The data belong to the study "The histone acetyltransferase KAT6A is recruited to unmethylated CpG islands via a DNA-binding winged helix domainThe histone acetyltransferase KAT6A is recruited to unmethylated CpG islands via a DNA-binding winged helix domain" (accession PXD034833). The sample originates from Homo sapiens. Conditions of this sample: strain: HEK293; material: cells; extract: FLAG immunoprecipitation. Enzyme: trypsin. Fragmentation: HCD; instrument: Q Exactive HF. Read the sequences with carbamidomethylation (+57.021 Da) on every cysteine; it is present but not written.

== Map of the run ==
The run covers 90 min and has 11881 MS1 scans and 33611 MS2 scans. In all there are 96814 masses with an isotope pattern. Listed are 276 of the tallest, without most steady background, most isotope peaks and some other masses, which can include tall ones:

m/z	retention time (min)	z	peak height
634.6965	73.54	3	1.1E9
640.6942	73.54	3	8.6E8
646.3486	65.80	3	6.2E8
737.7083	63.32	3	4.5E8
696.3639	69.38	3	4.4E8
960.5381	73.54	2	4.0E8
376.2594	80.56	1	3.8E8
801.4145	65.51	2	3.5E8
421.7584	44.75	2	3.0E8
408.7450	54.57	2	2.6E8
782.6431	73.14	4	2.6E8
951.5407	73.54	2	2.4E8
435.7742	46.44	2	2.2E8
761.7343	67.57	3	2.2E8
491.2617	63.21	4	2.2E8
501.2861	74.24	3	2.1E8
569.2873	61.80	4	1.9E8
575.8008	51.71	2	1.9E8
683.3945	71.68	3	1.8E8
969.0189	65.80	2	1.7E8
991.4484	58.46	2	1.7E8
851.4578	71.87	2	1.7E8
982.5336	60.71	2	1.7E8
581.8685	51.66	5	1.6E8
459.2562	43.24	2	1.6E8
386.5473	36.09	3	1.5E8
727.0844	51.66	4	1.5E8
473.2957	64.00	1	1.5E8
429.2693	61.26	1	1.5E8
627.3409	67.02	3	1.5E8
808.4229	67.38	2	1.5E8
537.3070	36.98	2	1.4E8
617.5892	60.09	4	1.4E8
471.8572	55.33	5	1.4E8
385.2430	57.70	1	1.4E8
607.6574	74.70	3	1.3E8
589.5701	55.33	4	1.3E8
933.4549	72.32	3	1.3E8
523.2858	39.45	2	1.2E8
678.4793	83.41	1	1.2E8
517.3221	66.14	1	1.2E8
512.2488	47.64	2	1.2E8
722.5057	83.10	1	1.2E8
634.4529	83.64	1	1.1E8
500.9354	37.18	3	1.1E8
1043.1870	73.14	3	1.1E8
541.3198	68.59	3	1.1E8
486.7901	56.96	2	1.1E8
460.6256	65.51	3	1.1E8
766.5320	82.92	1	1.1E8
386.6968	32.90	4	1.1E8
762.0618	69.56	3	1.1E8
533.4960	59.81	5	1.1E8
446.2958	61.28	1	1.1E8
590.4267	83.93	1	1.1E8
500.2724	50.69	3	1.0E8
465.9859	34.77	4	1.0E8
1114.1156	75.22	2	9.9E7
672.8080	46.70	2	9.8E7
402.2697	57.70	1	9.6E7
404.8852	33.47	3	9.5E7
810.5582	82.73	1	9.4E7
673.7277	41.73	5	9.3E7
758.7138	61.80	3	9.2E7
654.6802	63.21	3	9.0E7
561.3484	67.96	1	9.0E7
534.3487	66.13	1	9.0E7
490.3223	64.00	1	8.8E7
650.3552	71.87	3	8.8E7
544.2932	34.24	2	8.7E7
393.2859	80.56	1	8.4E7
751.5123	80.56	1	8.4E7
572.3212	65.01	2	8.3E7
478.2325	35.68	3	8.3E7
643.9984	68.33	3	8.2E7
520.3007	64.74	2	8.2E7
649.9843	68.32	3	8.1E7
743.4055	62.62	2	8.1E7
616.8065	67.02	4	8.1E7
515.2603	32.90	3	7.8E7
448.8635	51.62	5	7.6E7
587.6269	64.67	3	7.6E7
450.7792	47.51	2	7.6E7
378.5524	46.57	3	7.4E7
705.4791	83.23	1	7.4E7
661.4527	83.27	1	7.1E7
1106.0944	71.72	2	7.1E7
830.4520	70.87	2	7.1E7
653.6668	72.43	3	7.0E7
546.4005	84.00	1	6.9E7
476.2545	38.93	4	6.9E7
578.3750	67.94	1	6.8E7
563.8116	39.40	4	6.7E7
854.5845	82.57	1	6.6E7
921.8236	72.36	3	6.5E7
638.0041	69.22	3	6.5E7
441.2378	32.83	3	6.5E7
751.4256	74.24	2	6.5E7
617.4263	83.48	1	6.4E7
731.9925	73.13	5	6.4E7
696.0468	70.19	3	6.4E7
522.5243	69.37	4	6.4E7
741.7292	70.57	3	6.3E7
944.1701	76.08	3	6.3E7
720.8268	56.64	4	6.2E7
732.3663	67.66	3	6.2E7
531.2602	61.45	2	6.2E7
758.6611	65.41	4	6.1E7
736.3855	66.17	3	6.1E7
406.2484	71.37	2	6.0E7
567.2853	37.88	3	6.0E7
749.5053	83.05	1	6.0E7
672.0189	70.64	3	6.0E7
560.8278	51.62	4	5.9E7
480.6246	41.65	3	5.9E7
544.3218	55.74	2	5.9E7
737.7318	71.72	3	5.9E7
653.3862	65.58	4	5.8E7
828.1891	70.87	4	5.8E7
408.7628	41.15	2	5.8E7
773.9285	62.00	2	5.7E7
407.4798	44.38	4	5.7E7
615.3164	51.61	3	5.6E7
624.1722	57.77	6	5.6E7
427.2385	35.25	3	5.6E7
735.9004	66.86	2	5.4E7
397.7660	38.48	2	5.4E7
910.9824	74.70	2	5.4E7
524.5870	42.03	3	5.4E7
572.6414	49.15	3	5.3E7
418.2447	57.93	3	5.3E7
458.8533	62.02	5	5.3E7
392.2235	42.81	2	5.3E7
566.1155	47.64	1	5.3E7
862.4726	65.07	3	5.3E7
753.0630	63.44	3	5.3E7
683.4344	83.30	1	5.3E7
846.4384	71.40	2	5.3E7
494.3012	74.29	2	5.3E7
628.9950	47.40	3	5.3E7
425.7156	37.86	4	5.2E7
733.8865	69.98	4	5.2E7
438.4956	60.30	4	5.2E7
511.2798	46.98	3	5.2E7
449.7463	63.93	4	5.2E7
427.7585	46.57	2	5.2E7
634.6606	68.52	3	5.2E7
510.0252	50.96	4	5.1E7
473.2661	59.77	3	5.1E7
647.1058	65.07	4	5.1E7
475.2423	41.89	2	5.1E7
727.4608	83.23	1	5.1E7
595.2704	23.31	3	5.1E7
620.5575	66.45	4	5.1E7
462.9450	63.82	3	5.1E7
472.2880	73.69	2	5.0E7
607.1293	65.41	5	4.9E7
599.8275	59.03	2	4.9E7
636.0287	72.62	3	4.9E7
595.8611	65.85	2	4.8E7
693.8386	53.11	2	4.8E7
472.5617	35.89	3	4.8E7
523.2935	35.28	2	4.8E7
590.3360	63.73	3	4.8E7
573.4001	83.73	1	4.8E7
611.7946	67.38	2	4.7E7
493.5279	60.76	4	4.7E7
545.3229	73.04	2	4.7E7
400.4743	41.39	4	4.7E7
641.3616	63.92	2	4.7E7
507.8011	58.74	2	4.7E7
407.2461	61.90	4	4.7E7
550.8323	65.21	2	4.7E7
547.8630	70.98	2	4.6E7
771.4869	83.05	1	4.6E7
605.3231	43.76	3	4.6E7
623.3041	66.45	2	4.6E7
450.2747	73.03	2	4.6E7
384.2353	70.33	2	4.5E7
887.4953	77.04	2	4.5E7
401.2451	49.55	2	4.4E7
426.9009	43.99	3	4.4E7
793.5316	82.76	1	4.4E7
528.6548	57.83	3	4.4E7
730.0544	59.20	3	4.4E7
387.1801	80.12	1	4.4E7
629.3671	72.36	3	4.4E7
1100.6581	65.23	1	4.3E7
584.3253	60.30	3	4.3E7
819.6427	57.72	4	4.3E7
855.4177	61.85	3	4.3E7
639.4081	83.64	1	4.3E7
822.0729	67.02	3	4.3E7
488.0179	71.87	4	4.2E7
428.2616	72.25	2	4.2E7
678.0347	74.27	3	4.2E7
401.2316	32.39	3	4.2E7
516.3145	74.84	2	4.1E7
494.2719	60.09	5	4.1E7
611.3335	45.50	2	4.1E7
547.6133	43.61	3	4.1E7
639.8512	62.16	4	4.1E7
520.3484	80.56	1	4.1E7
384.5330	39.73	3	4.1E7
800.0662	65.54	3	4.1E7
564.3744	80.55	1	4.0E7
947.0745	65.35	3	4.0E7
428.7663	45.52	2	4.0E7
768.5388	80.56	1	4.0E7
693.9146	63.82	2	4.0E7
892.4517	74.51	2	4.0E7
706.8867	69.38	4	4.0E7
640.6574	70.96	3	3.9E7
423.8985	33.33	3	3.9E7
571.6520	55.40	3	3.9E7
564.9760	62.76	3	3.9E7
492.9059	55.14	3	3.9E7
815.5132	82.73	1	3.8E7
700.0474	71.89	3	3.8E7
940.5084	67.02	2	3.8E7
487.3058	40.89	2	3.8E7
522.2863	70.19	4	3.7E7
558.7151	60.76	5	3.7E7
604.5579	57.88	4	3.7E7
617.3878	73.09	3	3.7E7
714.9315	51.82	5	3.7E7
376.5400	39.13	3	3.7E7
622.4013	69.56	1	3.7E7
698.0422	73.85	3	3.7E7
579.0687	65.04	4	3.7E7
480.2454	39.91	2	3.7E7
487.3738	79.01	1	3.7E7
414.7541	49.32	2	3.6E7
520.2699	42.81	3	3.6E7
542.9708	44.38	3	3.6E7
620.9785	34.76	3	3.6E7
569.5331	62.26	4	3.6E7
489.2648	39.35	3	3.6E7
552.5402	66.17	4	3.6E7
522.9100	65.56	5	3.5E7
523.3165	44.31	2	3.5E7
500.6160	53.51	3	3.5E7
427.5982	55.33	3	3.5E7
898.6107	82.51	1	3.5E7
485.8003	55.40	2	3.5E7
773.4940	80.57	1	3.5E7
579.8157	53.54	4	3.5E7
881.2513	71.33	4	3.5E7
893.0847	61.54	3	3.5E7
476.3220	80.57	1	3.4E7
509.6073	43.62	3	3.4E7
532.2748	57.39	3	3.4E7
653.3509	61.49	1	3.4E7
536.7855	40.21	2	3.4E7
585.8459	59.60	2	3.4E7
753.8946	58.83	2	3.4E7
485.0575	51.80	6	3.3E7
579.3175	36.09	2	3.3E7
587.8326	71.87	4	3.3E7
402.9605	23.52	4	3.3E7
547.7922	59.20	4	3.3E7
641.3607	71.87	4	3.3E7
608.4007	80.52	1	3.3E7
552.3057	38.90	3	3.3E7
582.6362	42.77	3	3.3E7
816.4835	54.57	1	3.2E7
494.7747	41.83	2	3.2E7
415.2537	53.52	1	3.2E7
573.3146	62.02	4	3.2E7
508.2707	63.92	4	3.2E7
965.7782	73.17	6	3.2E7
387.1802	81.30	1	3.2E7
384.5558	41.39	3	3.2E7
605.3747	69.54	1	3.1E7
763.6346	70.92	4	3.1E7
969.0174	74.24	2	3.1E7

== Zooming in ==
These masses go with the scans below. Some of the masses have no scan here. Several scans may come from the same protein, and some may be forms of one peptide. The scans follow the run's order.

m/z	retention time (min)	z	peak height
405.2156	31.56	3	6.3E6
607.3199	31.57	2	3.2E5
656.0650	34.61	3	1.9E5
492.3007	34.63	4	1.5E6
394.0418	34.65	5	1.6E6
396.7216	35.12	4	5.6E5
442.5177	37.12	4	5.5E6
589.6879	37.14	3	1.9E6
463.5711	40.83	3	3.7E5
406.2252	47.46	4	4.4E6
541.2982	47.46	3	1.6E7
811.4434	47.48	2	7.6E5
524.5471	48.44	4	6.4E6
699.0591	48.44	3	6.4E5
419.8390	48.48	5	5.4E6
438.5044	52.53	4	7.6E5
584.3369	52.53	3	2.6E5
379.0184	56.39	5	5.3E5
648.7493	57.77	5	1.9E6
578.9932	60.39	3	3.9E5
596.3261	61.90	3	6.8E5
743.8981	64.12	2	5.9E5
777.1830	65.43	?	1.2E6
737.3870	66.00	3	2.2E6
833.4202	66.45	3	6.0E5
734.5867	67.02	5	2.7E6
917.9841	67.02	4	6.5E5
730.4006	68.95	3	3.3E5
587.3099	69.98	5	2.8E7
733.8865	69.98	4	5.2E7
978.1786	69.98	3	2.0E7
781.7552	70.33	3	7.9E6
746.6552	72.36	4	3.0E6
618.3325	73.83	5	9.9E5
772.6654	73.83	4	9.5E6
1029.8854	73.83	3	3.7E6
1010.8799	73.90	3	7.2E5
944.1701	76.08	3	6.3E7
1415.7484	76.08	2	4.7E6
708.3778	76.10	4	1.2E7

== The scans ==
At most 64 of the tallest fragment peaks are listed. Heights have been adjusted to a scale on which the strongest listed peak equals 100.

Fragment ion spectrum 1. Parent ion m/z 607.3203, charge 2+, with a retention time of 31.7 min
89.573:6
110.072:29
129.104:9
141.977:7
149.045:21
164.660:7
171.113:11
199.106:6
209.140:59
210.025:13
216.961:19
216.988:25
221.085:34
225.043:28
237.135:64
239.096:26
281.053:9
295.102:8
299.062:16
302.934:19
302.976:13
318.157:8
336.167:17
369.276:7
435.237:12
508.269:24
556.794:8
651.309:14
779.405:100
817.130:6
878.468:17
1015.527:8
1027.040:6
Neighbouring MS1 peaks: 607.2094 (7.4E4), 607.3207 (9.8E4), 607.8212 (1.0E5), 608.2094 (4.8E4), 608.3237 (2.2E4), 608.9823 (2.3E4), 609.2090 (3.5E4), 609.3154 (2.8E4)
Matches: {"TPHVPYRESK": "fairly high, 90%"}
From: Kinesin-like protein KIF11 (KIF11, P52732)
Peak labels: 110.072 (imm H), 129.104 (y1-18), 171.113 (a2), 199.106 (b2), 318.157 (b3-18), 336.167 (b3), 435.237 (b4), 508.269 (y8^2), 556.794 (y9^2), 779.405 (y6), 878.468 (y7), 1015.527 (y8)

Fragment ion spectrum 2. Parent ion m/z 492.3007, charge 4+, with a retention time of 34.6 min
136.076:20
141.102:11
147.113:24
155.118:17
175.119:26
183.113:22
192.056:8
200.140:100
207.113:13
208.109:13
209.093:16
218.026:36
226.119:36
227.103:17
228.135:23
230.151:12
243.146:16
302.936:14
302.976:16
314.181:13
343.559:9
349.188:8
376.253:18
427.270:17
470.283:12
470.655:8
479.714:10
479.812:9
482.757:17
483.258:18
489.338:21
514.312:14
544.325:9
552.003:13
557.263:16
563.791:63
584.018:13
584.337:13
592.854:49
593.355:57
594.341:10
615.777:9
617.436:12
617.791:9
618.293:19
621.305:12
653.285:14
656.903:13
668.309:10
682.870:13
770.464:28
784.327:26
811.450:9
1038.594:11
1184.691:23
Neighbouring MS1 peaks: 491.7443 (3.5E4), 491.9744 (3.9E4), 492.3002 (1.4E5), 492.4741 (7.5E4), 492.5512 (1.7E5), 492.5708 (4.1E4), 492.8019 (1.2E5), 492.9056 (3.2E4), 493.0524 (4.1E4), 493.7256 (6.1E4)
Matches: {"AKNILNKPEVNQKLTKK": "high, 99%"}
From: Kinesin-like protein KIF11 (KIF11, P52732)
Peak labels: 147.113 (y1), 183.113 (b2-17), 200.140 (b2), 314.181 (b3), 376.253 (y3), 427.270 (b4), 479.812 (y8^2), 489.338 (y4), 544.325 (y9^2), 584.337 (y10-17^2), 592.854 (y10^2), 593.355 (y10^2 isotope), 617.436 (y5), 656.903 (y11^2), 770.464 (y13^2), 1184.691 (y10)

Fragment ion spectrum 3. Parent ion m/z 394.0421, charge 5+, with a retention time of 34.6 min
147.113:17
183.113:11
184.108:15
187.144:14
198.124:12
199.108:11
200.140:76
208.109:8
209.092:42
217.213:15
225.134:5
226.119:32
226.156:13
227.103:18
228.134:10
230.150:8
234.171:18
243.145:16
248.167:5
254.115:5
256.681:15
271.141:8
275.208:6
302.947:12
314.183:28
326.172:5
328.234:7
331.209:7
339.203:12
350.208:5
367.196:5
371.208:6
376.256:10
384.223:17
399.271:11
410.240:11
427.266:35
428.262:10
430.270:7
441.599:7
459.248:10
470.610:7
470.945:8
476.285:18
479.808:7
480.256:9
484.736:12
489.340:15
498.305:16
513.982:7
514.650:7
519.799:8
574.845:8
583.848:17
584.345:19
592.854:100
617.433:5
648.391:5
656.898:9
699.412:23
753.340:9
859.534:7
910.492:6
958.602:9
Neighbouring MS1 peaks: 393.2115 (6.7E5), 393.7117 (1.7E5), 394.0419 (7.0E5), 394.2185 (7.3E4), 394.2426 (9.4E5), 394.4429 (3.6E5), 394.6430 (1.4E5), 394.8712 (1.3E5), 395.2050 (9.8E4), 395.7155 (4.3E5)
The same neutral mass as scan 2, in a different charge state and at about the same time. The peaks in common include that scan's b4, y1, y3, y4, y5, y8^2, y10^2 and y11^2.
Matches: {"AKNILNKPEVNQKLTKK": "high, 99%"}
From: Kinesin-like protein KIF11 (KIF11, P52732)
Peak labels: 147.113 (y1), 183.113 (b2-17), 199.108 (int PE-28), 200.140 (b2), 209.092 (int PE-18), 226.156 (int KP), 227.103 (int PE), 228.134 (int NI), 230.150 (int TK), 243.145 (int KN), 275.208 (y2), 314.183 (b3), 326.172 (int PEV), 376.256 (y3), 399.271 (a4), 410.240 (b4-17), 427.266 (b4), 430.270 (y7^2), 476.285 (y12^3), 479.808 (y8^2), 489.340 (y4), 513.982 (y13^3), 583.848 (y10-18^2), 584.345 (y10-17^2), 592.854 (y10^2), 617.433 (y5), 648.391 (y11-17^2), 656.898 (y11^2), 859.534 (y7), 958.602 (y8)

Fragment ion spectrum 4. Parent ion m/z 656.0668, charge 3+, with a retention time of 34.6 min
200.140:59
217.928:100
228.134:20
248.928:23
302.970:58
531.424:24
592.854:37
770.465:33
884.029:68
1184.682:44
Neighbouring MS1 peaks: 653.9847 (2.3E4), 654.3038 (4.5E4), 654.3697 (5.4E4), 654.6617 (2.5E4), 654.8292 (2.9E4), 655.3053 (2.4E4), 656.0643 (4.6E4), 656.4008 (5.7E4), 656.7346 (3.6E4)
The same neutral mass as scan 2, in a different charge state and at about the same time. Recurring here: scan 2's b2, y10^2 and y13^2.
Matches: {"AKNILNKPEVNQKLTKK": "low, 60%", "none of these": "low, 40%"}
From: Kinesin-like protein KIF11 (KIF11, P52732), if the peptide is right
Peak labels: 200.140 (b2), 228.134 (int NI), 592.854 (y10^2), 770.465 (y13^2), 884.029 (y15^2)

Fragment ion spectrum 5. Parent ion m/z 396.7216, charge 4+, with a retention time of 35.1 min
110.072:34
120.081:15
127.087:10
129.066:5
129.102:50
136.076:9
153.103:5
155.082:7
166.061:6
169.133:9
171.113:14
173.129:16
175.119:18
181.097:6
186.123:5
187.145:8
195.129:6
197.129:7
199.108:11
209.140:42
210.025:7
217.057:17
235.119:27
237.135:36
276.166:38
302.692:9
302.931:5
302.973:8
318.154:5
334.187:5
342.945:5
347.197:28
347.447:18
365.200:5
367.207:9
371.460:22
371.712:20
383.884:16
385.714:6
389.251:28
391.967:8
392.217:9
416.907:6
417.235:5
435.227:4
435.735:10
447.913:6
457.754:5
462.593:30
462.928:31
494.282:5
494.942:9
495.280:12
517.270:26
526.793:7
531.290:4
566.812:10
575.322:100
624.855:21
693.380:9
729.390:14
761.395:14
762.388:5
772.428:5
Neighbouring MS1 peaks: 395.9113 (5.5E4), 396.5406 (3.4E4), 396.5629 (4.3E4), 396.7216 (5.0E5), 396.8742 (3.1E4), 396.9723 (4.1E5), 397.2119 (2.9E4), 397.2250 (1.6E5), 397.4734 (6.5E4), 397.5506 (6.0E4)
Matches: {"TPHVPYRESKLTR": "high, 99%"}
From: Kinesin-like protein KIF11 (KIF11, P52732)
Peak labels: 110.072 (imm H), 136.076 (imm Y), 169.133 (int VP-28), 171.113 (a2), 175.119 (y1), 181.097 (b2-18), 186.123 (y3-18^2), 195.129 (y3^2), 197.129 (int VP), 199.108 (b2), 209.140 (int HV-28), 235.119 (int PH), 237.135 (int HV), 276.166 (y2), 302.692 (y5^2), 318.154 (b3-18), 334.187 (int PHV), 347.197 (y11^4), 347.447 (y11^4 isotope), 371.460 (y12^4), 371.712 (y12^4 isotope), 383.884 (y9^3), 389.251 (y3), 392.217 (parent-18^4), 416.907 (y10^3), 462.593 (y11^3), 462.928 (y11^3 isotope), 494.942 (y12^3), 495.280 (y12^3 isotope), 526.793 (y8^2), 566.812 (y9-17^2), 575.322 (y9^2), 624.855 (y10^2), 693.380 (y11^2), 761.395 (int PYRESK)

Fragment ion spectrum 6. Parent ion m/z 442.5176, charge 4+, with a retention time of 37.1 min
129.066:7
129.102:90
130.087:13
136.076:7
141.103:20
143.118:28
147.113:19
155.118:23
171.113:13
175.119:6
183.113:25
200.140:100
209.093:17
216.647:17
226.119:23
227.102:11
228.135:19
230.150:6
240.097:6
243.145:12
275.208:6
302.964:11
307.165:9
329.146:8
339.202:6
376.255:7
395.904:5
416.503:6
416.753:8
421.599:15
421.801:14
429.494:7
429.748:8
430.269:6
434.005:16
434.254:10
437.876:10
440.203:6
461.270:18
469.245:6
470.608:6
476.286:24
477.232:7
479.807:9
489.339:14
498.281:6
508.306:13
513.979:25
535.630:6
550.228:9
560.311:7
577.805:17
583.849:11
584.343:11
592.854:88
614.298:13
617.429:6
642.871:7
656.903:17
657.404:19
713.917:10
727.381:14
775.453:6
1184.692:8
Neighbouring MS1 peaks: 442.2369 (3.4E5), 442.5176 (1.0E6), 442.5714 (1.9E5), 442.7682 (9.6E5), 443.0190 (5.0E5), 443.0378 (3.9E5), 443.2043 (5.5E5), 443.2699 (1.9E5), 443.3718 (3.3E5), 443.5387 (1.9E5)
Compared with scan 2, this peptide measures about 199.13 Da lighter. The peaks in common include that scan's y1, y3, y4, y5, y8^2, y10, y10^2 and y11^2. Moved by the same mass: that scan's b4 to 228.135 (b2 here).
Matches: {"NILNKPEVNQKLTKK": "high, 99%"}
From: Kinesin-like protein KIF11 (KIF11, P52732)
Peak labels: 129.102 (y1-18), 130.087 (y1-17), 147.113 (y1), 200.140 (a2), 228.135 (b2), 275.208 (y2), 376.255 (y3), 430.269 (y7^2), 476.286 (y12^3), 479.807 (y8^2), 489.339 (y4), 498.281 (b13^3), 513.979 (y13^3), 583.849 (y10-18^2), 584.343 (y10-17^2), 592.854 (y10^2), 617.429 (y5), 656.903 (y11^2), 657.404 (y11^2 isotope), 713.917 (y12^2), 1184.692 (y10)

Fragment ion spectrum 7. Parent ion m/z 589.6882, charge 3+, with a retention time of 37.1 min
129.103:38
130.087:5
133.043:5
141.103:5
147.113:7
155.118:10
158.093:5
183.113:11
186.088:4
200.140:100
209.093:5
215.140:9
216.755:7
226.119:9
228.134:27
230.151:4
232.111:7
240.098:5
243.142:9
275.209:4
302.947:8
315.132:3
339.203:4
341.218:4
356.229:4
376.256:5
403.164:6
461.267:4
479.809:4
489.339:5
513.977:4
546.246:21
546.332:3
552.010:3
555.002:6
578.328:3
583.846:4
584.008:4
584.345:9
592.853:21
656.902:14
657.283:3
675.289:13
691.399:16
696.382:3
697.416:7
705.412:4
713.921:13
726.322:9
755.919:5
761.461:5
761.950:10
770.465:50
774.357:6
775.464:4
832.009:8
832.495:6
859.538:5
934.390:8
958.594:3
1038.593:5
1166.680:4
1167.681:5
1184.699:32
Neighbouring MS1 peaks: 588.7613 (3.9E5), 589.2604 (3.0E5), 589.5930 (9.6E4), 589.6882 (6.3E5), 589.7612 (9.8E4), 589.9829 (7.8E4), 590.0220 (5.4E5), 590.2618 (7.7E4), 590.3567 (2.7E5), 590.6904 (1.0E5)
The same neutral mass as scan 6, at another charge and at about the same time. Shared peaks include that scan's y3, y4, y8^2, y10, y10^2, y11^2, y12^2 and y13^3.
Matches: {"NILNKPEVNQKLTKK": "high, 99%"}
From: Kinesin-like protein KIF11 (KIF11, P52732)
Peak labels: 129.103 (y1-18), 130.087 (y1-17), 147.113 (y1), 200.140 (a2), 215.140 (int LT), 228.134 (b2), 230.151 (int TK), 275.209 (y2), 341.218 (b3), 356.229 (int LNK), 376.256 (y3), 479.809 (y8^2), 489.339 (y4), 513.977 (y13^3), 583.846 (y10-18^2), 584.008 (parent-17^3), 584.345 (y10-17^2), 592.853 (y10^2), 656.902 (y11^2), 705.412 (y12-17^2), 713.921 (y12^2), 761.461 (y13-18^2), 761.950 (y13-17^2), 770.465 (y13^2), 859.538 (y7), 958.594 (y8), 1166.680 (y10-18), 1167.681 (y10-17), 1184.699 (y10)
Another precursor seems to contribute: LECVEPNCR (2+), giving 403.164 (b3), 546.246 (y4), 675.289 (y5), 774.357 (y6), 934.390 (y7)

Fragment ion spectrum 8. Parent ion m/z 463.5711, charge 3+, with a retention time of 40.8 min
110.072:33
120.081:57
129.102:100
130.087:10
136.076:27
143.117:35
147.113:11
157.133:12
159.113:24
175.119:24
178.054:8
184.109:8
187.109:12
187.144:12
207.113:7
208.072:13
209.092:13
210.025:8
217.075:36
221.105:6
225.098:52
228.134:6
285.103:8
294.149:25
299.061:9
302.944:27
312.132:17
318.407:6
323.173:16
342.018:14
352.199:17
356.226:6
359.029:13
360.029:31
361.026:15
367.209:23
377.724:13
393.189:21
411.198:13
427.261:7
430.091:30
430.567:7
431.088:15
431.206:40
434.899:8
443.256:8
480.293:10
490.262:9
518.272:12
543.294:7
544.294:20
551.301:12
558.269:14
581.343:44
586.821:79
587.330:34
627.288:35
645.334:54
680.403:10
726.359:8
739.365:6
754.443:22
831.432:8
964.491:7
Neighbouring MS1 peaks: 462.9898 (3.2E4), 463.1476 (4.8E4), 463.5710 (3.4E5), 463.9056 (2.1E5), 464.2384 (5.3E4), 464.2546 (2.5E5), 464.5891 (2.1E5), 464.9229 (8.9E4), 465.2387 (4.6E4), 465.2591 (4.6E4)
Matches: {"SHSVFSVTIHM[+15.9949]K": "high, 99%"}
From: Kinesin-like protein KIF11 (KIF11, P52732)
Peak labels: 110.072 (imm H), 120.081 (imm F), 129.102 (y1-18), 130.087 (y1-17), 147.113 (y1), 225.098 (b2), 294.149 (y2), 312.132 (b3), 323.173 (y5^2), 352.199 (int TIH), 367.209 (y3-64), 393.189 (b4-18), 411.198 (b4), 431.206 (y3), 480.293 (y4-64), 544.294 (y4), 558.269 (b5), 581.343 (y5-64), 627.288 (b6-18), 645.334 (y5), 726.359 (b7-18), 831.432 (y7)

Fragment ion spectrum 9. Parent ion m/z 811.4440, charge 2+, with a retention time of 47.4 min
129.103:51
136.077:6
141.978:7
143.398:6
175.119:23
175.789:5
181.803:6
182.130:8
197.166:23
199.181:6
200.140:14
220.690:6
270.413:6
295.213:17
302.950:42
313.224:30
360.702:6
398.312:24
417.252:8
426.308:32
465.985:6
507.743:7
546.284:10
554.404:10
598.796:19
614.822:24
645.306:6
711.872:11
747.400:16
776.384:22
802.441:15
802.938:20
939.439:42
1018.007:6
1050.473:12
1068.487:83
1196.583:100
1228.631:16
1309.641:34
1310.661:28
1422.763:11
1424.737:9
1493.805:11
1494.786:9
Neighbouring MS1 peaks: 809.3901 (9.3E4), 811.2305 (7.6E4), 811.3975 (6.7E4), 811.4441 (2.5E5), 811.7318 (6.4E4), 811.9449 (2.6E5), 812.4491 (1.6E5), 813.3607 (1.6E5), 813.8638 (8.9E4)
Matches: {"KALIKEYTEEIER": "high, 99%"}
From: Kinesin-like protein KIF11 (KIF11, P52732)
Peak labels: 136.077 (imm Y), 175.119 (y1), 182.130 (b2-18), 200.140 (b2), 295.213 (b3-18), 313.224 (b3), 398.312 (a4), 417.252 (y3), 426.308 (b4), 546.284 (y4), 554.404 (b5), 598.796 (y9^2), 711.872 (y11^2), 747.400 (y12^2), 776.384 (y6), 802.441 (parent-18^2), 802.938 (parent-17^2), 939.439 (y7), 1050.473 (y8-18), 1068.487 (y8), 1196.583 (y9), 1309.641 (y10), 1422.763 (y11), 1493.805 (y12)

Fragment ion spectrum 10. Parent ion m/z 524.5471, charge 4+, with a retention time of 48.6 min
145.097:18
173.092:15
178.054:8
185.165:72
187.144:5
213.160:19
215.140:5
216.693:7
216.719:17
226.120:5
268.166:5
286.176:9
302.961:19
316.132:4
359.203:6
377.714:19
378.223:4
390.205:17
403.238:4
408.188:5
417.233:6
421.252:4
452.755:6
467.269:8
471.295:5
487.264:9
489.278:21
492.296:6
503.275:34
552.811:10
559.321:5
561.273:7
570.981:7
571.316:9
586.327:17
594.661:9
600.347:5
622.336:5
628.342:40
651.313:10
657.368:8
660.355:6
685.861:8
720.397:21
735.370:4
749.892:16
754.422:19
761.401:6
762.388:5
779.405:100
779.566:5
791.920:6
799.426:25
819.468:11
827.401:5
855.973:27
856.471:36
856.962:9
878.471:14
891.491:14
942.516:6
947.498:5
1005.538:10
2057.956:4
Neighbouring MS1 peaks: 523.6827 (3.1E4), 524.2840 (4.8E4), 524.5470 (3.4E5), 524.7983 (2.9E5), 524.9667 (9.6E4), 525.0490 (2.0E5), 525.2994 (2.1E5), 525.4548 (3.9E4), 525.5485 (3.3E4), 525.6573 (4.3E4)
Matches: {"VITALVERTPHVPYRESK": "fairly high, 90%"}
From: Kinesin-like protein KIF11 (KIF11, P52732)
Peak labels: 173.092 (y3-18^2), 185.165 (a2), 187.144 (int IT-28), 213.160 (b2), 215.140 (int IT), 268.166 (int ITA-18), 286.176 (int ITA), 390.205 (y6^2), 492.296 (b9^2), 570.981 (y14^3), 571.316 (y14^3 isotope), 594.661 (y15^3), 600.347 (b11-18^2), 628.342 (y16^3), 749.892 (y12^2), 761.401 (y6-18), 779.405 (y6), 799.426 (y13^2), 855.973 (y14^2), 856.471 (y14^2 isotope), 878.471 (y7), 891.491 (y15^2)

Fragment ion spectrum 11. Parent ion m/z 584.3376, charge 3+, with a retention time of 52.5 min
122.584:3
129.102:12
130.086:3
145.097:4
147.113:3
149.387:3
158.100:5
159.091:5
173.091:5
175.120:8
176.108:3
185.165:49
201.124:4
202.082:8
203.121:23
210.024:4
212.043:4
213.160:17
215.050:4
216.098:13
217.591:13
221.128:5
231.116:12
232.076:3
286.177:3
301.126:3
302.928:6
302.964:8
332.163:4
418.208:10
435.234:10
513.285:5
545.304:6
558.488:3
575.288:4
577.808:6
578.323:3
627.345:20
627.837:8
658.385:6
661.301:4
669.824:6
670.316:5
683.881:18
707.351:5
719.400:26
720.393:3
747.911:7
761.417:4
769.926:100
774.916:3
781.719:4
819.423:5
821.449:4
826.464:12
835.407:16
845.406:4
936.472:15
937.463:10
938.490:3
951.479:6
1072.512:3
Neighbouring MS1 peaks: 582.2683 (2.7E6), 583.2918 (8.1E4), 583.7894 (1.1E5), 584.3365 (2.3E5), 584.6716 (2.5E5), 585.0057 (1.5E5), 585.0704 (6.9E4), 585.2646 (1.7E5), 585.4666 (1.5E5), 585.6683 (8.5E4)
Relative to scan 10, this peptide measures about 344.17 Da lighter. Recurring here: that scan's b2. Shifted by that mass, divided by the ion's charge: scan 10's y6 to 435.234 (y3 here), y12^2 to 577.808 (y9^2 here), y13^2 to 627.345 (y10^2 here), y14^2 to 683.881 (y11^2 here), y15^2 to 719.400 (y12^2 here).
Matches: {"VITALVERTPHVPYR": "high, 99%"}
From: Kinesin-like protein KIF11 (KIF11, P52732)
Peak labels: 145.097 (int TA-28), 173.091 (int TA), 175.120 (y1), 185.165 (a2), 213.160 (b2), 286.177 (int ITA), 418.208 (y3-17), 435.234 (y3), 513.285 (y8^2), 577.808 (y9^2), 627.345 (y10^2), 683.881 (y11^2), 719.400 (y12^2), 761.417 (y13-17^2), 769.926 (y13^2), 826.464 (y14^2)

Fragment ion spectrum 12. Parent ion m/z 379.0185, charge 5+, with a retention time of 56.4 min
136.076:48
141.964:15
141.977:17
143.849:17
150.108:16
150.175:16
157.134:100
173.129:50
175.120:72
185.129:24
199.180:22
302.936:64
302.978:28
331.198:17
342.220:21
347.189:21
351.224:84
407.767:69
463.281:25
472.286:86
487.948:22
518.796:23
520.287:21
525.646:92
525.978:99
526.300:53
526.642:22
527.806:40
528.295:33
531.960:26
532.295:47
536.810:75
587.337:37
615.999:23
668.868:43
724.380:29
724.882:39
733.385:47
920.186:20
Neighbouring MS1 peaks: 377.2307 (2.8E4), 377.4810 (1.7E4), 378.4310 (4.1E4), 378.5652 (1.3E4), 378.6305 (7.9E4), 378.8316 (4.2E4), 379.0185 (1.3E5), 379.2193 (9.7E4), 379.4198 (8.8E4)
Matches: {"ALIKEYTEEIERLKR": "high, 99%"}
From: Kinesin-like protein KIF11 (KIF11, P52732)
Peak labels: 136.076 (imm Y), 157.134 (a2), 175.120 (y1), 185.129 (b2), 342.220 (y5-18^2), 351.224 (y5^2), 407.767 (y6^2), 463.281 (y7-18^2), 472.286 (y7^2), 527.806 (y8-18^2), 528.295 (y8-17^2), 531.960 (y12^3), 532.295 (y12^3 isotope), 536.810 (y8^2), 587.337 (y9^2), 668.868 (y10^2), 724.380 (y11-18^2), 724.882 (y11-17^2), 733.385 (y11^2)

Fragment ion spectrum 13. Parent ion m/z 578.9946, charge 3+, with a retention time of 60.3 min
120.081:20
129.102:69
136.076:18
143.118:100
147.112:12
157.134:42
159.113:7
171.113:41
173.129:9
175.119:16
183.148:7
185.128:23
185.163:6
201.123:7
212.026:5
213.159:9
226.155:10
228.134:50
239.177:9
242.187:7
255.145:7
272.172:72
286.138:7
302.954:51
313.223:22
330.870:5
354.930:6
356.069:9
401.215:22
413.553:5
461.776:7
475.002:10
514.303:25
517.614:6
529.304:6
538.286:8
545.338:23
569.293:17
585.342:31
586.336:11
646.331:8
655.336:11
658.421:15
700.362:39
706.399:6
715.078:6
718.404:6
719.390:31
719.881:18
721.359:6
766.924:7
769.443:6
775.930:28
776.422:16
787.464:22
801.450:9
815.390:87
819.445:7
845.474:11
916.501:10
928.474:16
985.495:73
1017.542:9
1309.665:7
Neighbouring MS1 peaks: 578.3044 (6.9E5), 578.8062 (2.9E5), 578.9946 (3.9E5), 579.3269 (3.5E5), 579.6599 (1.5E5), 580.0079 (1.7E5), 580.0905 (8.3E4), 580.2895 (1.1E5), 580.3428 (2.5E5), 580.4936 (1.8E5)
Matches: {"ALIKEYTEEIERLK": "high, 99%"}
From: Kinesin-like protein KIF11 (KIF11, P52732)
Peak labels: 129.102 (y1-18), 136.076 (imm Y), 147.112 (y1), 157.134 (a2), 185.128 (b2), 242.187 (y2-18), 517.614 (y12^3), 545.338 (y4), 646.331 (y10-18^2), 655.336 (y10^2), 658.421 (y5), 718.404 (b6), 719.390 (y11^2), 766.924 (y12-18^2), 769.443 (y6-18), 775.930 (y12^2), 787.464 (y6), 801.450 (b7-18), 819.445 (b7), 916.501 (y7), 1017.542 (y8), 1309.665 (y10)

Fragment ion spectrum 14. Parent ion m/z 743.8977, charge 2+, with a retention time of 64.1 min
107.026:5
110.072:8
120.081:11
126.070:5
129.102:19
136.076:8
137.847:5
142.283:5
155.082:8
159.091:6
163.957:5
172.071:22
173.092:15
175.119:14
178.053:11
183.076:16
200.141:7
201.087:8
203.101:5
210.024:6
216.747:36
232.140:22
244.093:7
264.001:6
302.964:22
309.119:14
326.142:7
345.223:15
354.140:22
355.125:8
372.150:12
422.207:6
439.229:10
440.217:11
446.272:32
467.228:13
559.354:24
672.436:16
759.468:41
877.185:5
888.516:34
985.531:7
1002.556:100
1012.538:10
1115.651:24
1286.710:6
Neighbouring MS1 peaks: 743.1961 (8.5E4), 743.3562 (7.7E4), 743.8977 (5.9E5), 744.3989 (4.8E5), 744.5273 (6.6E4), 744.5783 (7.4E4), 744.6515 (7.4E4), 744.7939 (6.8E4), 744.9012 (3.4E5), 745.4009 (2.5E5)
Matches: {"EAGNINQ[+0.9840]SLLTLGR": "high, 98%"}
From: Kinesin-like protein KIF11 (KIF11, P52732)
Peak labels: 172.071 (int GN), 173.092 (a2), 175.119 (y1), 183.076 (b2-18), 201.087 (b2), 232.140 (y2), 244.093 (int NQ[+0.9840]), 345.223 (y3), 354.140 (b4-18), 355.125 (b4-17), 372.150 (b4), 446.272 (y4), 467.228 (b5-18), 559.354 (y5), 672.436 (y6), 759.468 (y7), 888.516 (y8), 985.531 (y9-17), 1002.556 (y9), 1115.651 (y10), 1286.710 (y12)

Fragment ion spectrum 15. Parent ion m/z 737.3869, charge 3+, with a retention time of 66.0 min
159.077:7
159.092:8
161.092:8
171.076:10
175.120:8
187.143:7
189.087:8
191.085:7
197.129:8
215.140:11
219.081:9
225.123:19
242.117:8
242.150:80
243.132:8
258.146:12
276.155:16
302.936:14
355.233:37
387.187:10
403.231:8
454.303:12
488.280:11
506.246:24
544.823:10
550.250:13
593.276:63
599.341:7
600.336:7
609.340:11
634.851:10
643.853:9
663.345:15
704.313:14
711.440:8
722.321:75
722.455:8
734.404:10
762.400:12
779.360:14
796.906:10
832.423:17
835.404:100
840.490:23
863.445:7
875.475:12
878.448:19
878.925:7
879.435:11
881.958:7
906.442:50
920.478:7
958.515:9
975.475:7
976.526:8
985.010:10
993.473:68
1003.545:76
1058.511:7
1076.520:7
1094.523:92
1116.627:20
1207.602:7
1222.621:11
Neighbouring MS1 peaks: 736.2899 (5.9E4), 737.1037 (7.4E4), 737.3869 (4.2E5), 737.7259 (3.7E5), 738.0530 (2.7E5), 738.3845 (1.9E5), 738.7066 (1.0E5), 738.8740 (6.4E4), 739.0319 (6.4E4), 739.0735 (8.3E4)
Matches: {"LQLVKEEYITSALESTEEK": "high, 99%"}
From: Kinesin-like protein KIF11 (KIF11, P52732)
Peak labels: 159.077 (int SA), 161.092 (int TS-28), 171.076 (int TS-18), 187.143 (int IT-28), 189.087 (int TS), 197.129 (int IT-18), 215.140 (int IT), 225.123 (b2-17), 242.150 (b2), 243.132 (int LE), 258.146 (y2-18), 276.155 (y2), 355.233 (b3), 387.187 (y3-18), 454.303 (b4), 506.246 (y4), 550.250 (int KEEY), 593.276 (y5), 600.336 (b10-18^2), 609.340 (b10^2), 643.853 (b11-18^2), 704.313 (y6-18), 711.440 (b6), 722.321 (y6), 835.404 (y7), 840.490 (b7), 878.925 (y15^2), 906.442 (y8), 985.010 (y17^2), 993.473 (y9), 1003.545 (b8), 1076.520 (y10-18), 1094.523 (y10), 1116.627 (b9), 1207.602 (y11)

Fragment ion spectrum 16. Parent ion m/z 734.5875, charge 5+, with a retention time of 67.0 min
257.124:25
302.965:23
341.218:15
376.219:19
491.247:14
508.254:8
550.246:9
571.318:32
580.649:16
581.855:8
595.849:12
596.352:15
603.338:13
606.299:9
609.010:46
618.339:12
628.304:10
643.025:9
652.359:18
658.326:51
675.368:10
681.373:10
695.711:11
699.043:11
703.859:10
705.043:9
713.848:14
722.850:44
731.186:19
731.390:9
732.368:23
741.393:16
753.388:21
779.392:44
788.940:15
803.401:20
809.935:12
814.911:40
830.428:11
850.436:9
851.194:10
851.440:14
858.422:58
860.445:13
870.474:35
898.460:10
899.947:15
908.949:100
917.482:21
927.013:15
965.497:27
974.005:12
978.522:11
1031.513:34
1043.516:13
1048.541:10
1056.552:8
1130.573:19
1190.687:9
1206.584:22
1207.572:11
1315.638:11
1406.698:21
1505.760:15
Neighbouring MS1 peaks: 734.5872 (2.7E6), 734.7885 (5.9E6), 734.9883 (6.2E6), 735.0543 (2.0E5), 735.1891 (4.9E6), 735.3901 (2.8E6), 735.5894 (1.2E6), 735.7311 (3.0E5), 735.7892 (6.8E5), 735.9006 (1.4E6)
Matches: {"HLQETKLQLVKEEYITSALESTEEKLHDAASK": "fairly high, 90%"}
From: Kinesin-like protein KIF11 (KIF11, P52732)
Peak labels: 341.218 (int QLV), 376.219 (y4), 491.247 (y5), 508.254 (b4), 580.649 (b14^3), 595.849 (b10^2), 596.352 (b10^2 isotope), 606.299 (y17^3), 618.339 (b15^3), 628.304 (y6), 658.326 (y12^2), 713.848 (y13-18^2), 722.850 (y13^2), 731.186 (parent-17^5), 731.390 (parent-17^5 isotope), 741.393 (y7), 779.392 (y14^2), 788.940 (b13^2), 814.911 (y15^2), 858.422 (y16^2), 870.474 (b14^2), 899.947 (y17-18^2), 908.949 (y17^2), 927.013 (b15^2), 965.497 (y18^2), 1190.687 (b10), 1315.638 (y12)

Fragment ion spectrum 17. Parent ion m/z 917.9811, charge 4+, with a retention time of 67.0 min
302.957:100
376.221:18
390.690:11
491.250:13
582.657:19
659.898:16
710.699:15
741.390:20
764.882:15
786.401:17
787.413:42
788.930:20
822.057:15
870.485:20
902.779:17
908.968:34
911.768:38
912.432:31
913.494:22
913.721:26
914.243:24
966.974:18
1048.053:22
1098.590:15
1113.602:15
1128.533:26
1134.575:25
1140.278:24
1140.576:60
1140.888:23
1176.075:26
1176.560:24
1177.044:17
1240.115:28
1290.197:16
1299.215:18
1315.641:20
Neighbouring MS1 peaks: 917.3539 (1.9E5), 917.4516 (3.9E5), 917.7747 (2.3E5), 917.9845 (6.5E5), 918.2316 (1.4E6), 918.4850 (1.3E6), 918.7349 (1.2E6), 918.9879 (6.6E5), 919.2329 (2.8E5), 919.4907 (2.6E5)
Same neutral mass as scan 16, at another charge and at about the same time. The peaks in common include scan 16's b13^2, b14^2, y4, y5, y7, y12 and y17^2.
Matches: {"HLQETKLQLVKEEYITSALESTEEKLHDAASK": "fairly high, 90%"}
From: Kinesin-like protein KIF11 (KIF11, P52732)
Peak labels: 376.221 (y4), 491.250 (y5), 659.898 (b11^2), 741.390 (y7), 788.930 (b13^2), 870.485 (b14^2), 908.968 (y17^2), 913.494 (parent-18^4), 913.721 (parent-17^4), 1048.053 (b18-17^2), 1098.590 (b28^3), 1140.278 (y30^3), 1176.075 (y21^2), 1240.115 (y22^2), 1315.641 (y12)

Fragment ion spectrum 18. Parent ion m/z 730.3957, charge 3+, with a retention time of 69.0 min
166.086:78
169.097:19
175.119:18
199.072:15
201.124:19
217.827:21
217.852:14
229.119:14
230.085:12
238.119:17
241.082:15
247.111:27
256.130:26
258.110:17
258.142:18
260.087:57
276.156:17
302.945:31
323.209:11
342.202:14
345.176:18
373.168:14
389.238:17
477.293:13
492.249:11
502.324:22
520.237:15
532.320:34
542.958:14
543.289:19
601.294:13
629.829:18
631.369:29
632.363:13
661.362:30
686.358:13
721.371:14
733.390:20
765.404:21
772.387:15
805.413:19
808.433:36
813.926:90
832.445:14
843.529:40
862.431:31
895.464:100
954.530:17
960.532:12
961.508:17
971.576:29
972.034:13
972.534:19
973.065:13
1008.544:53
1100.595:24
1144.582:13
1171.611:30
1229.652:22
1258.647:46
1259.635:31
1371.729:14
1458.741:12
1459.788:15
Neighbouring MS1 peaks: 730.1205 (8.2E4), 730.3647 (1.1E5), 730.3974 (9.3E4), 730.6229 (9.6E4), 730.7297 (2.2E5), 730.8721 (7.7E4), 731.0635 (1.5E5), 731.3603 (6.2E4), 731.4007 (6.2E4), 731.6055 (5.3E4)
Matches: {"VM[+15.9949]SGKLTVQEEQIVELIEK": "high, 99%"}
From: Kinesin-like protein KIF11 (KIF11, P52732)
Peak labels: 247.111 (b2), 258.142 (y2-18), 276.156 (y2), 342.202 (int IVE), 389.238 (y3), 477.293 (y8-18^2), 502.324 (y4), 601.294 (b11-17^2), 631.369 (y5), 721.371 (b13-18^2), 733.390 (b7), 832.445 (b8), 843.529 (y7), 960.532 (b9), 971.576 (y8), 972.034 (y17^2), 972.534 (y17^2 isotope), 1229.652 (y10)
Another precursor seems to contribute: SGDIFKVDVGGSEPASLSYLSFEGATKR (4+), giving 175.119 (y1), 260.087 (b3), 520.237 (b5), 532.320 (y5), 661.362 (y6), 808.433 (y7), 862.431 (b8), 895.464 (y8), 1008.544 (y9), 1171.611 (y10), 1258.647 (y11), 1371.729 (y12)

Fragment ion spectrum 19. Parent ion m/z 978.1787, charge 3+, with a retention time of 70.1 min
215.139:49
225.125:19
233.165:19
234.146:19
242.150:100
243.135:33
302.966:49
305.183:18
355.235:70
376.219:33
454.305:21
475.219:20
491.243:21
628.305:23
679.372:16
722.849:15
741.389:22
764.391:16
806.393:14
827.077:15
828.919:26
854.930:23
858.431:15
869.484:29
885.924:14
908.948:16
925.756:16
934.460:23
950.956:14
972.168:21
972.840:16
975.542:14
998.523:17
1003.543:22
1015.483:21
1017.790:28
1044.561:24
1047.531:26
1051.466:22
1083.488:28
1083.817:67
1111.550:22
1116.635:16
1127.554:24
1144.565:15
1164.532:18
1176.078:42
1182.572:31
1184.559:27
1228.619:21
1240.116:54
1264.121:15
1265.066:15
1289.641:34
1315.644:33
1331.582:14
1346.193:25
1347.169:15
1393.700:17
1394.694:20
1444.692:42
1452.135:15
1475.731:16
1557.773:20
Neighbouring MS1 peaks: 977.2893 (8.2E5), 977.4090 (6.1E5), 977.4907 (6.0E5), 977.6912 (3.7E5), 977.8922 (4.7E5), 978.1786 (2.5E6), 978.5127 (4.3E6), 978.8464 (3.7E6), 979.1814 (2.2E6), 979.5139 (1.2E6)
Against scan 15, this peptide measures about 722.38 Da heavier. Recurring here: scan 15's b2, b3, b4, b8 and b9. Shifted by that mass: that scan's y2 to 998.523 (y9 here), y4 to 1228.619 (y11 here), y5 to 1315.644 (y12 here), y6 to 1444.692 (y13 here), y7 to 1557.773 (y14 here).
Matches: {"LQLVKEEYITSALESTEEKLHDAASK": "high, 99%"}
From: Kinesin-like protein KIF11 (KIF11, P52732)
Peak labels: 215.139 (int IT), 225.125 (b2-17), 234.146 (y2), 242.150 (b2), 243.135 (int LE), 305.183 (y3), 355.235 (b3), 376.219 (y4), 454.305 (b4), 491.243 (y5), 628.305 (y6), 679.372 (b12-18^2), 722.849 (y13^2), 741.389 (y7), 806.393 (y15-17^2), 858.431 (y16^2), 869.484 (y8), 908.948 (y17^2), 972.168 (parent-18^3), 998.523 (y9), 1003.543 (b8), 1111.550 (y20^2), 1116.635 (b9), 1127.554 (y10), 1176.078 (y21^2), 1228.619 (y11), 1240.116 (y22^2), 1289.641 (y23^2), 1315.644 (y12), 1346.193 (y24^2), 1393.700 (b25^2), 1444.692 (y13), 1557.773 (y14)

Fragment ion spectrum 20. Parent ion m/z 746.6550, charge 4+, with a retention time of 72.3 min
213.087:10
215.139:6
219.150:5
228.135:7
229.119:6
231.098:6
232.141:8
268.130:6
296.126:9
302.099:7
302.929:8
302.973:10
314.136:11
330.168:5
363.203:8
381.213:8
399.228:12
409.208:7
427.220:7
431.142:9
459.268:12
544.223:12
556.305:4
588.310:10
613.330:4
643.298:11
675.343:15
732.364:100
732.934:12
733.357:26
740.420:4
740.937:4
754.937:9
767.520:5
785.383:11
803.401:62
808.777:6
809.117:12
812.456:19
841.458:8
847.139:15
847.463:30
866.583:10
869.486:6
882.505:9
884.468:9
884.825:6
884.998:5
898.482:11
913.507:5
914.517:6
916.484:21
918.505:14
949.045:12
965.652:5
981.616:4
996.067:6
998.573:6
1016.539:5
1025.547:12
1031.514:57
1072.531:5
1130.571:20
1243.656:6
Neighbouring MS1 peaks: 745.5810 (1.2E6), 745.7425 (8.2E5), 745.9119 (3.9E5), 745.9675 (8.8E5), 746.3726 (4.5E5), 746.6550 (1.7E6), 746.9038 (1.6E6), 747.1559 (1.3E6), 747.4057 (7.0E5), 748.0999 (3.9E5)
Matches: {"ETTIDGEELVKIGKLNLVDLAGSENIGR": "high, 99%"}
From: Kinesin-like protein KIF11 (KIF11, P52732)
Peak labels: 213.087 (b2-18), 215.139 (int TI), 228.135 (int LN), 229.119 (int ID), 231.098 (b2), 232.141 (y2), 302.099 (int DGE), 314.136 (b3-18), 330.168 (int TID), 427.220 (b4-18), 431.142 (int DGEE), 459.268 (y4), 588.310 (y5), 613.330 (y12-18^2), 675.343 (y6), 732.364 (y7), 785.383 (y8-18), 803.401 (y8), 808.777 (y23^3), 809.117 (y23^3 isotope), 847.139 (y24^3), 884.825 (y25^3), 884.998 (y17^2), 898.482 (y9-18), 916.484 (y9), 918.505 (y26^3), 949.045 (y18^2), 998.573 (y19^2), 1025.547 (b19-18^2), 1031.514 (y10), 1130.571 (y11), 1243.656 (y12)

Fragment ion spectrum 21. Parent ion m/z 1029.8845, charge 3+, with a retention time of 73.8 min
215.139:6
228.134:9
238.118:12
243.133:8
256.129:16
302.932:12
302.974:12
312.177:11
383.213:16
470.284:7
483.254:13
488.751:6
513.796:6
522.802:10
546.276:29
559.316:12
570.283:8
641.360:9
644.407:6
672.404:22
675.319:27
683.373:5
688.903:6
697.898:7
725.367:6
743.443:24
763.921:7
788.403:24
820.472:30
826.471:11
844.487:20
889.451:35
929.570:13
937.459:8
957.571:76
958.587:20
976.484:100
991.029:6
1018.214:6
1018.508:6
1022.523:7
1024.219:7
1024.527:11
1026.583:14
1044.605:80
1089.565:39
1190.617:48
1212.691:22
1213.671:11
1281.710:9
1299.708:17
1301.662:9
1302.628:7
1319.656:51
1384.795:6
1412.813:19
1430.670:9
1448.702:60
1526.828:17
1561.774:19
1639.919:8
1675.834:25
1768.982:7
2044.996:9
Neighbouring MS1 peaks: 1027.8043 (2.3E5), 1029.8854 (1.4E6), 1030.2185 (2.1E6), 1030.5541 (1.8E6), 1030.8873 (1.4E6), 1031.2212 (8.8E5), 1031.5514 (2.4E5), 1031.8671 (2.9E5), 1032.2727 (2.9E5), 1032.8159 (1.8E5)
Matches: {"TRTSIIATISPASLNLEETLSTLEYAHR": "high, 99%"}
From: Kinesin-like protein KIF11 (KIF11, P52732)
Peak labels: 215.139 (int TI), 228.134 (int LN), 238.118 (int SPA-18), 243.133 (int LE), 256.129 (int SPA), 312.177 (y2), 383.213 (y3), 470.284 (b9-18^2), 483.254 (int PASLN), 488.751 (y8^2), 513.796 (b10-18^2), 522.802 (b10^2), 546.276 (y4), 559.316 (b5), 641.360 (b13-18^2), 644.407 (a6), 672.404 (b6), 675.319 (y5), 697.898 (b14-18^2), 743.443 (b7), 763.921 (b15^2), 788.403 (y6), 820.472 (b16^2), 826.471 (b8-18), 844.487 (b8), 889.451 (y7), 929.570 (a9), 957.571 (b9), 976.484 (y8), 991.029 (b19-18^2), 1022.523 (y18^2), 1024.219 (parent-17^3), 1026.583 (b10-18), 1044.605 (b10), 1089.565 (y9), 1190.617 (y10), 1212.691 (b12), 1281.710 (b13-18), 1299.708 (b13), 1301.662 (y11-18), 1302.628 (y11-17), 1319.656 (y11), 1412.813 (b14), 1430.670 (y12-18), 1448.702 (y12), 1526.828 (b15), 1561.774 (y13), 1639.919 (b16), 1675.834 (y14), 1768.982 (b17)

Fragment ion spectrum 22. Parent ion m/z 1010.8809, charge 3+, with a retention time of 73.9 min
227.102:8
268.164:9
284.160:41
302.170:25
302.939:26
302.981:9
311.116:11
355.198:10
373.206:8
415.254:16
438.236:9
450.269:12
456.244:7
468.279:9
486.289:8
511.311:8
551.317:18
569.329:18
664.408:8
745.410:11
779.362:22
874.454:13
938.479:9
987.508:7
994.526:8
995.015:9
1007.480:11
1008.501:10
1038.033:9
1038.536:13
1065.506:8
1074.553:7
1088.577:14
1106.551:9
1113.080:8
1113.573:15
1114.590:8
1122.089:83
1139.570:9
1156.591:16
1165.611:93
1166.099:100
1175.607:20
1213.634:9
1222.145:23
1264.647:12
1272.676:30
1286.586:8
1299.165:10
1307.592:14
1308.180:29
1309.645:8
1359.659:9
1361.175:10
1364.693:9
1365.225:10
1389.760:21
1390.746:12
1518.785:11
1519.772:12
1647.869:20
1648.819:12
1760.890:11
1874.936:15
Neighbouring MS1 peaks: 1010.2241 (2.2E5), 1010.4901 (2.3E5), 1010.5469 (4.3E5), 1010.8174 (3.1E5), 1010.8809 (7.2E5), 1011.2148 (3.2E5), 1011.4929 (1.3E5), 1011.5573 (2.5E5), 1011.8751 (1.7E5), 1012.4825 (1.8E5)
Matches: {"TSIIATISPASLNLEETLSTLEYAHRAK with an M+1 precursor": "high, 99%"}
From: Kinesin-like protein KIF11 (KIF11, P52732)
Peak labels: 284.160 (b3-18), 302.170 (b3), 373.206 (y6^2), 415.254 (b4), 468.279 (b5-18), 486.289 (b5), 511.311 (y4), 569.329 (b6-18), 745.410 (y6), 874.454 (y7), 994.526 (y17^2), 1038.033 (y18^2), 1038.536 (y18^2 isotope), 1088.577 (y9), 1113.080 (y20-18^2), 1113.573 (y20-17^2), 1122.089 (y20^2), 1156.591 (y21-18^2), 1165.611 (y21^2), 1175.607 (y10), 1213.634 (y22-17^2), 1222.145 (y22^2), 1272.676 (y23^2), 1299.165 (y24-18^2), 1308.180 (y24^2), 1389.760 (y12), 1518.785 (y13), 1760.890 (y15), 1874.936 (y16)

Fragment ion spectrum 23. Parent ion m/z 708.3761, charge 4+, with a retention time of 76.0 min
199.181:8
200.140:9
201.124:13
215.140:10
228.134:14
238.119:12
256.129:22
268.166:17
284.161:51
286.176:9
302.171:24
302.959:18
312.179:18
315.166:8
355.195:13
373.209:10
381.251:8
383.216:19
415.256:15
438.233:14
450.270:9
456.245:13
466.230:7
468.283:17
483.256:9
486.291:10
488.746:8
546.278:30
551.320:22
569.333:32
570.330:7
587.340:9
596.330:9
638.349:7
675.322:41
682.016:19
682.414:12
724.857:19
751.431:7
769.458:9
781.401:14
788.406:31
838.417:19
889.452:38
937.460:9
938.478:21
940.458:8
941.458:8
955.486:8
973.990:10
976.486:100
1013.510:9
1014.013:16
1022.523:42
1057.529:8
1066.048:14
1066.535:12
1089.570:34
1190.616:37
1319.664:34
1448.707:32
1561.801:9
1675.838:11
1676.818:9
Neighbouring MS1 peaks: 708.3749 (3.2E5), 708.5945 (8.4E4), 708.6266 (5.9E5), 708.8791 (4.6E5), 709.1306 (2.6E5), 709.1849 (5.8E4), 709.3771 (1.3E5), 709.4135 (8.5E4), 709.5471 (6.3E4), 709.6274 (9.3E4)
Against scan 21, the neutral mass is about 257.16 Da lighter. Recurring here: that scan's y8^2, y9, y10, y11, y12, y13, y14 and y18^2. Shifted by that mass: scan 21's b6 to 415.256 (b4 here), b7 to 486.291 (b5 here), b8 to 587.340 (b6 here).
Matches: {"TSIIATISPASLNLEETLSTLEYAHR": "high, 99%"}
From: Kinesin-like protein KIF11 (KIF11, P52732)
Peak labels: 200.140 (int LN-28), 201.124 (int SI), 215.140 (int TI), 228.134 (int LN), 238.119 (int SPA-18), 256.129 (int SPA), 268.166 (int IAT-18), 284.161 (b3-18), 286.176 (int IAT), 302.171 (b3), 312.179 (y2), 315.166 (int SLN), 373.209 (int ATIS), 383.216 (y3), 415.256 (b4), 468.283 (b5-18), 483.256 (int PASLN), 486.291 (b5), 488.746 (y8^2), 546.278 (y4), 569.333 (b6-18), 587.340 (b6), 675.322 (y5), 682.016 (y18^3), 682.414 (b7-18), 724.857 (y12^2), 781.401 (y13^2), 788.406 (y6), 838.417 (y14^2), 889.452 (y7), 938.478 (y16^2), 973.990 (y17^2), 976.486 (y8), 1013.510 (y18-18^2), 1014.013 (y18-17^2), 1022.523 (y18^2), 1057.529 (y19-17^2), 1066.048 (y19^2), 1089.570 (y9), 1190.616 (y10), 1319.664 (y11), 1448.707 (y12), 1561.801 (y13), 1675.838 (y14)

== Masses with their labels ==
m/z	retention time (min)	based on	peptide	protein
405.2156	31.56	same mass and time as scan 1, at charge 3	TPHVPYRESK	KIF11
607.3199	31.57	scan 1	TPHVPYRESK	KIF11
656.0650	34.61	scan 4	AKNILNKPEVNQKLTKK (uncertain)	KIF11, if the peptide is right
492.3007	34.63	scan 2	AKNILNKPEVNQKLTKK	KIF11
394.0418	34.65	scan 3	AKNILNKPEVNQKLTKK	KIF11
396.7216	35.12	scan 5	TPHVPYRESKLTR	KIF11
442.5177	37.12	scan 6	NILNKPEVNQKLTKK	KIF11
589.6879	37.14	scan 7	NILNKPEVNQKLTKK	KIF11
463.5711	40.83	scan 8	SHSVFSVTIHM[+15.9949]K	KIF11
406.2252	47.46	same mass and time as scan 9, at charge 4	KALIKEYTEEIER	KIF11
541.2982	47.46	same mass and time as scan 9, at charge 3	KALIKEYTEEIER	KIF11
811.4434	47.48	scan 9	KALIKEYTEEIER	KIF11
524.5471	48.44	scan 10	VITALVERTPHVPYRESK	KIF11
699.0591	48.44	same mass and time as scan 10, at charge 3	VITALVERTPHVPYRESK	KIF11
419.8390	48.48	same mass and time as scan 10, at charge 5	VITALVERTPHVPYRESK	KIF11
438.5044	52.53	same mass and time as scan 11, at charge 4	VITALVERTPHVPYR	KIF11
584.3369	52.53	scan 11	VITALVERTPHVPYR	KIF11
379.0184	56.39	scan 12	ALIKEYTEEIERLKR	KIF11
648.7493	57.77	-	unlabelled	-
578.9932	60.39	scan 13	ALIKEYTEEIERLK	KIF11
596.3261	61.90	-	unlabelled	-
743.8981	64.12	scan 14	EAGNINQ[+0.9840]SLLTLGR	KIF11
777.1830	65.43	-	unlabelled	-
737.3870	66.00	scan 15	LQLVKEEYITSALESTEEK	KIF11
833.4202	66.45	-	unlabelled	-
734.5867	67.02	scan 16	HLQETKLQLVKEEYITSALESTEEKLHDAASK	KIF11
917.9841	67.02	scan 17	HLQETKLQLVKEEYITSALESTEEKLHDAASK	KIF11
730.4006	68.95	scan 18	VM[+15.9949]SGKLTVQEEQIVELIEK	KIF11
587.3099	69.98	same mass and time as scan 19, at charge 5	LQLVKEEYITSALESTEEKLHDAASK	KIF11
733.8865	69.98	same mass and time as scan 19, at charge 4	LQLVKEEYITSALESTEEKLHDAASK	KIF11
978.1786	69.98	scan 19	LQLVKEEYITSALESTEEKLHDAASK	KIF11
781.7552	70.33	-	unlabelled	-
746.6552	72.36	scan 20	ETTIDGEELVKIGKLNLVDLAGSENIGR	KIF11
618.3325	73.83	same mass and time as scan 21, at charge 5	TRTSIIATISPASLNLEETLSTLEYAHR	KIF11
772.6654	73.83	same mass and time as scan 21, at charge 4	TRTSIIATISPASLNLEETLSTLEYAHR	KIF11
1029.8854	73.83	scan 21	TRTSIIATISPASLNLEETLSTLEYAHR	KIF11
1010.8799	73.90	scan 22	TSIIATISPASLNLEETLSTLEYAHRAK with an M+1 precursor	KIF11
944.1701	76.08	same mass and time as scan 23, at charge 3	TSIIATISPASLNLEETLSTLEYAHR	KIF11
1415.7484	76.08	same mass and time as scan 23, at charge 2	TSIIATISPASLNLEETLSTLEYAHR	KIF11
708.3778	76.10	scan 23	TSIIATISPASLNLEETLSTLEYAHR	KIF11

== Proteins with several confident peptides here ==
- Scans 1, 2, 3, 5, 6, 7, 8, 9, 10, 11, 12, 13, 14, 15, 16, 17, 18, 19, 20, 21, 22 and 23: 19 peptides of Kinesin-like protein KIF11 (KIF11, P52732). These scans cover residues 235-274, 284-318, 328-387, 407-425 and 467-498 of its 1056 residues. Scan 4 may belong here too.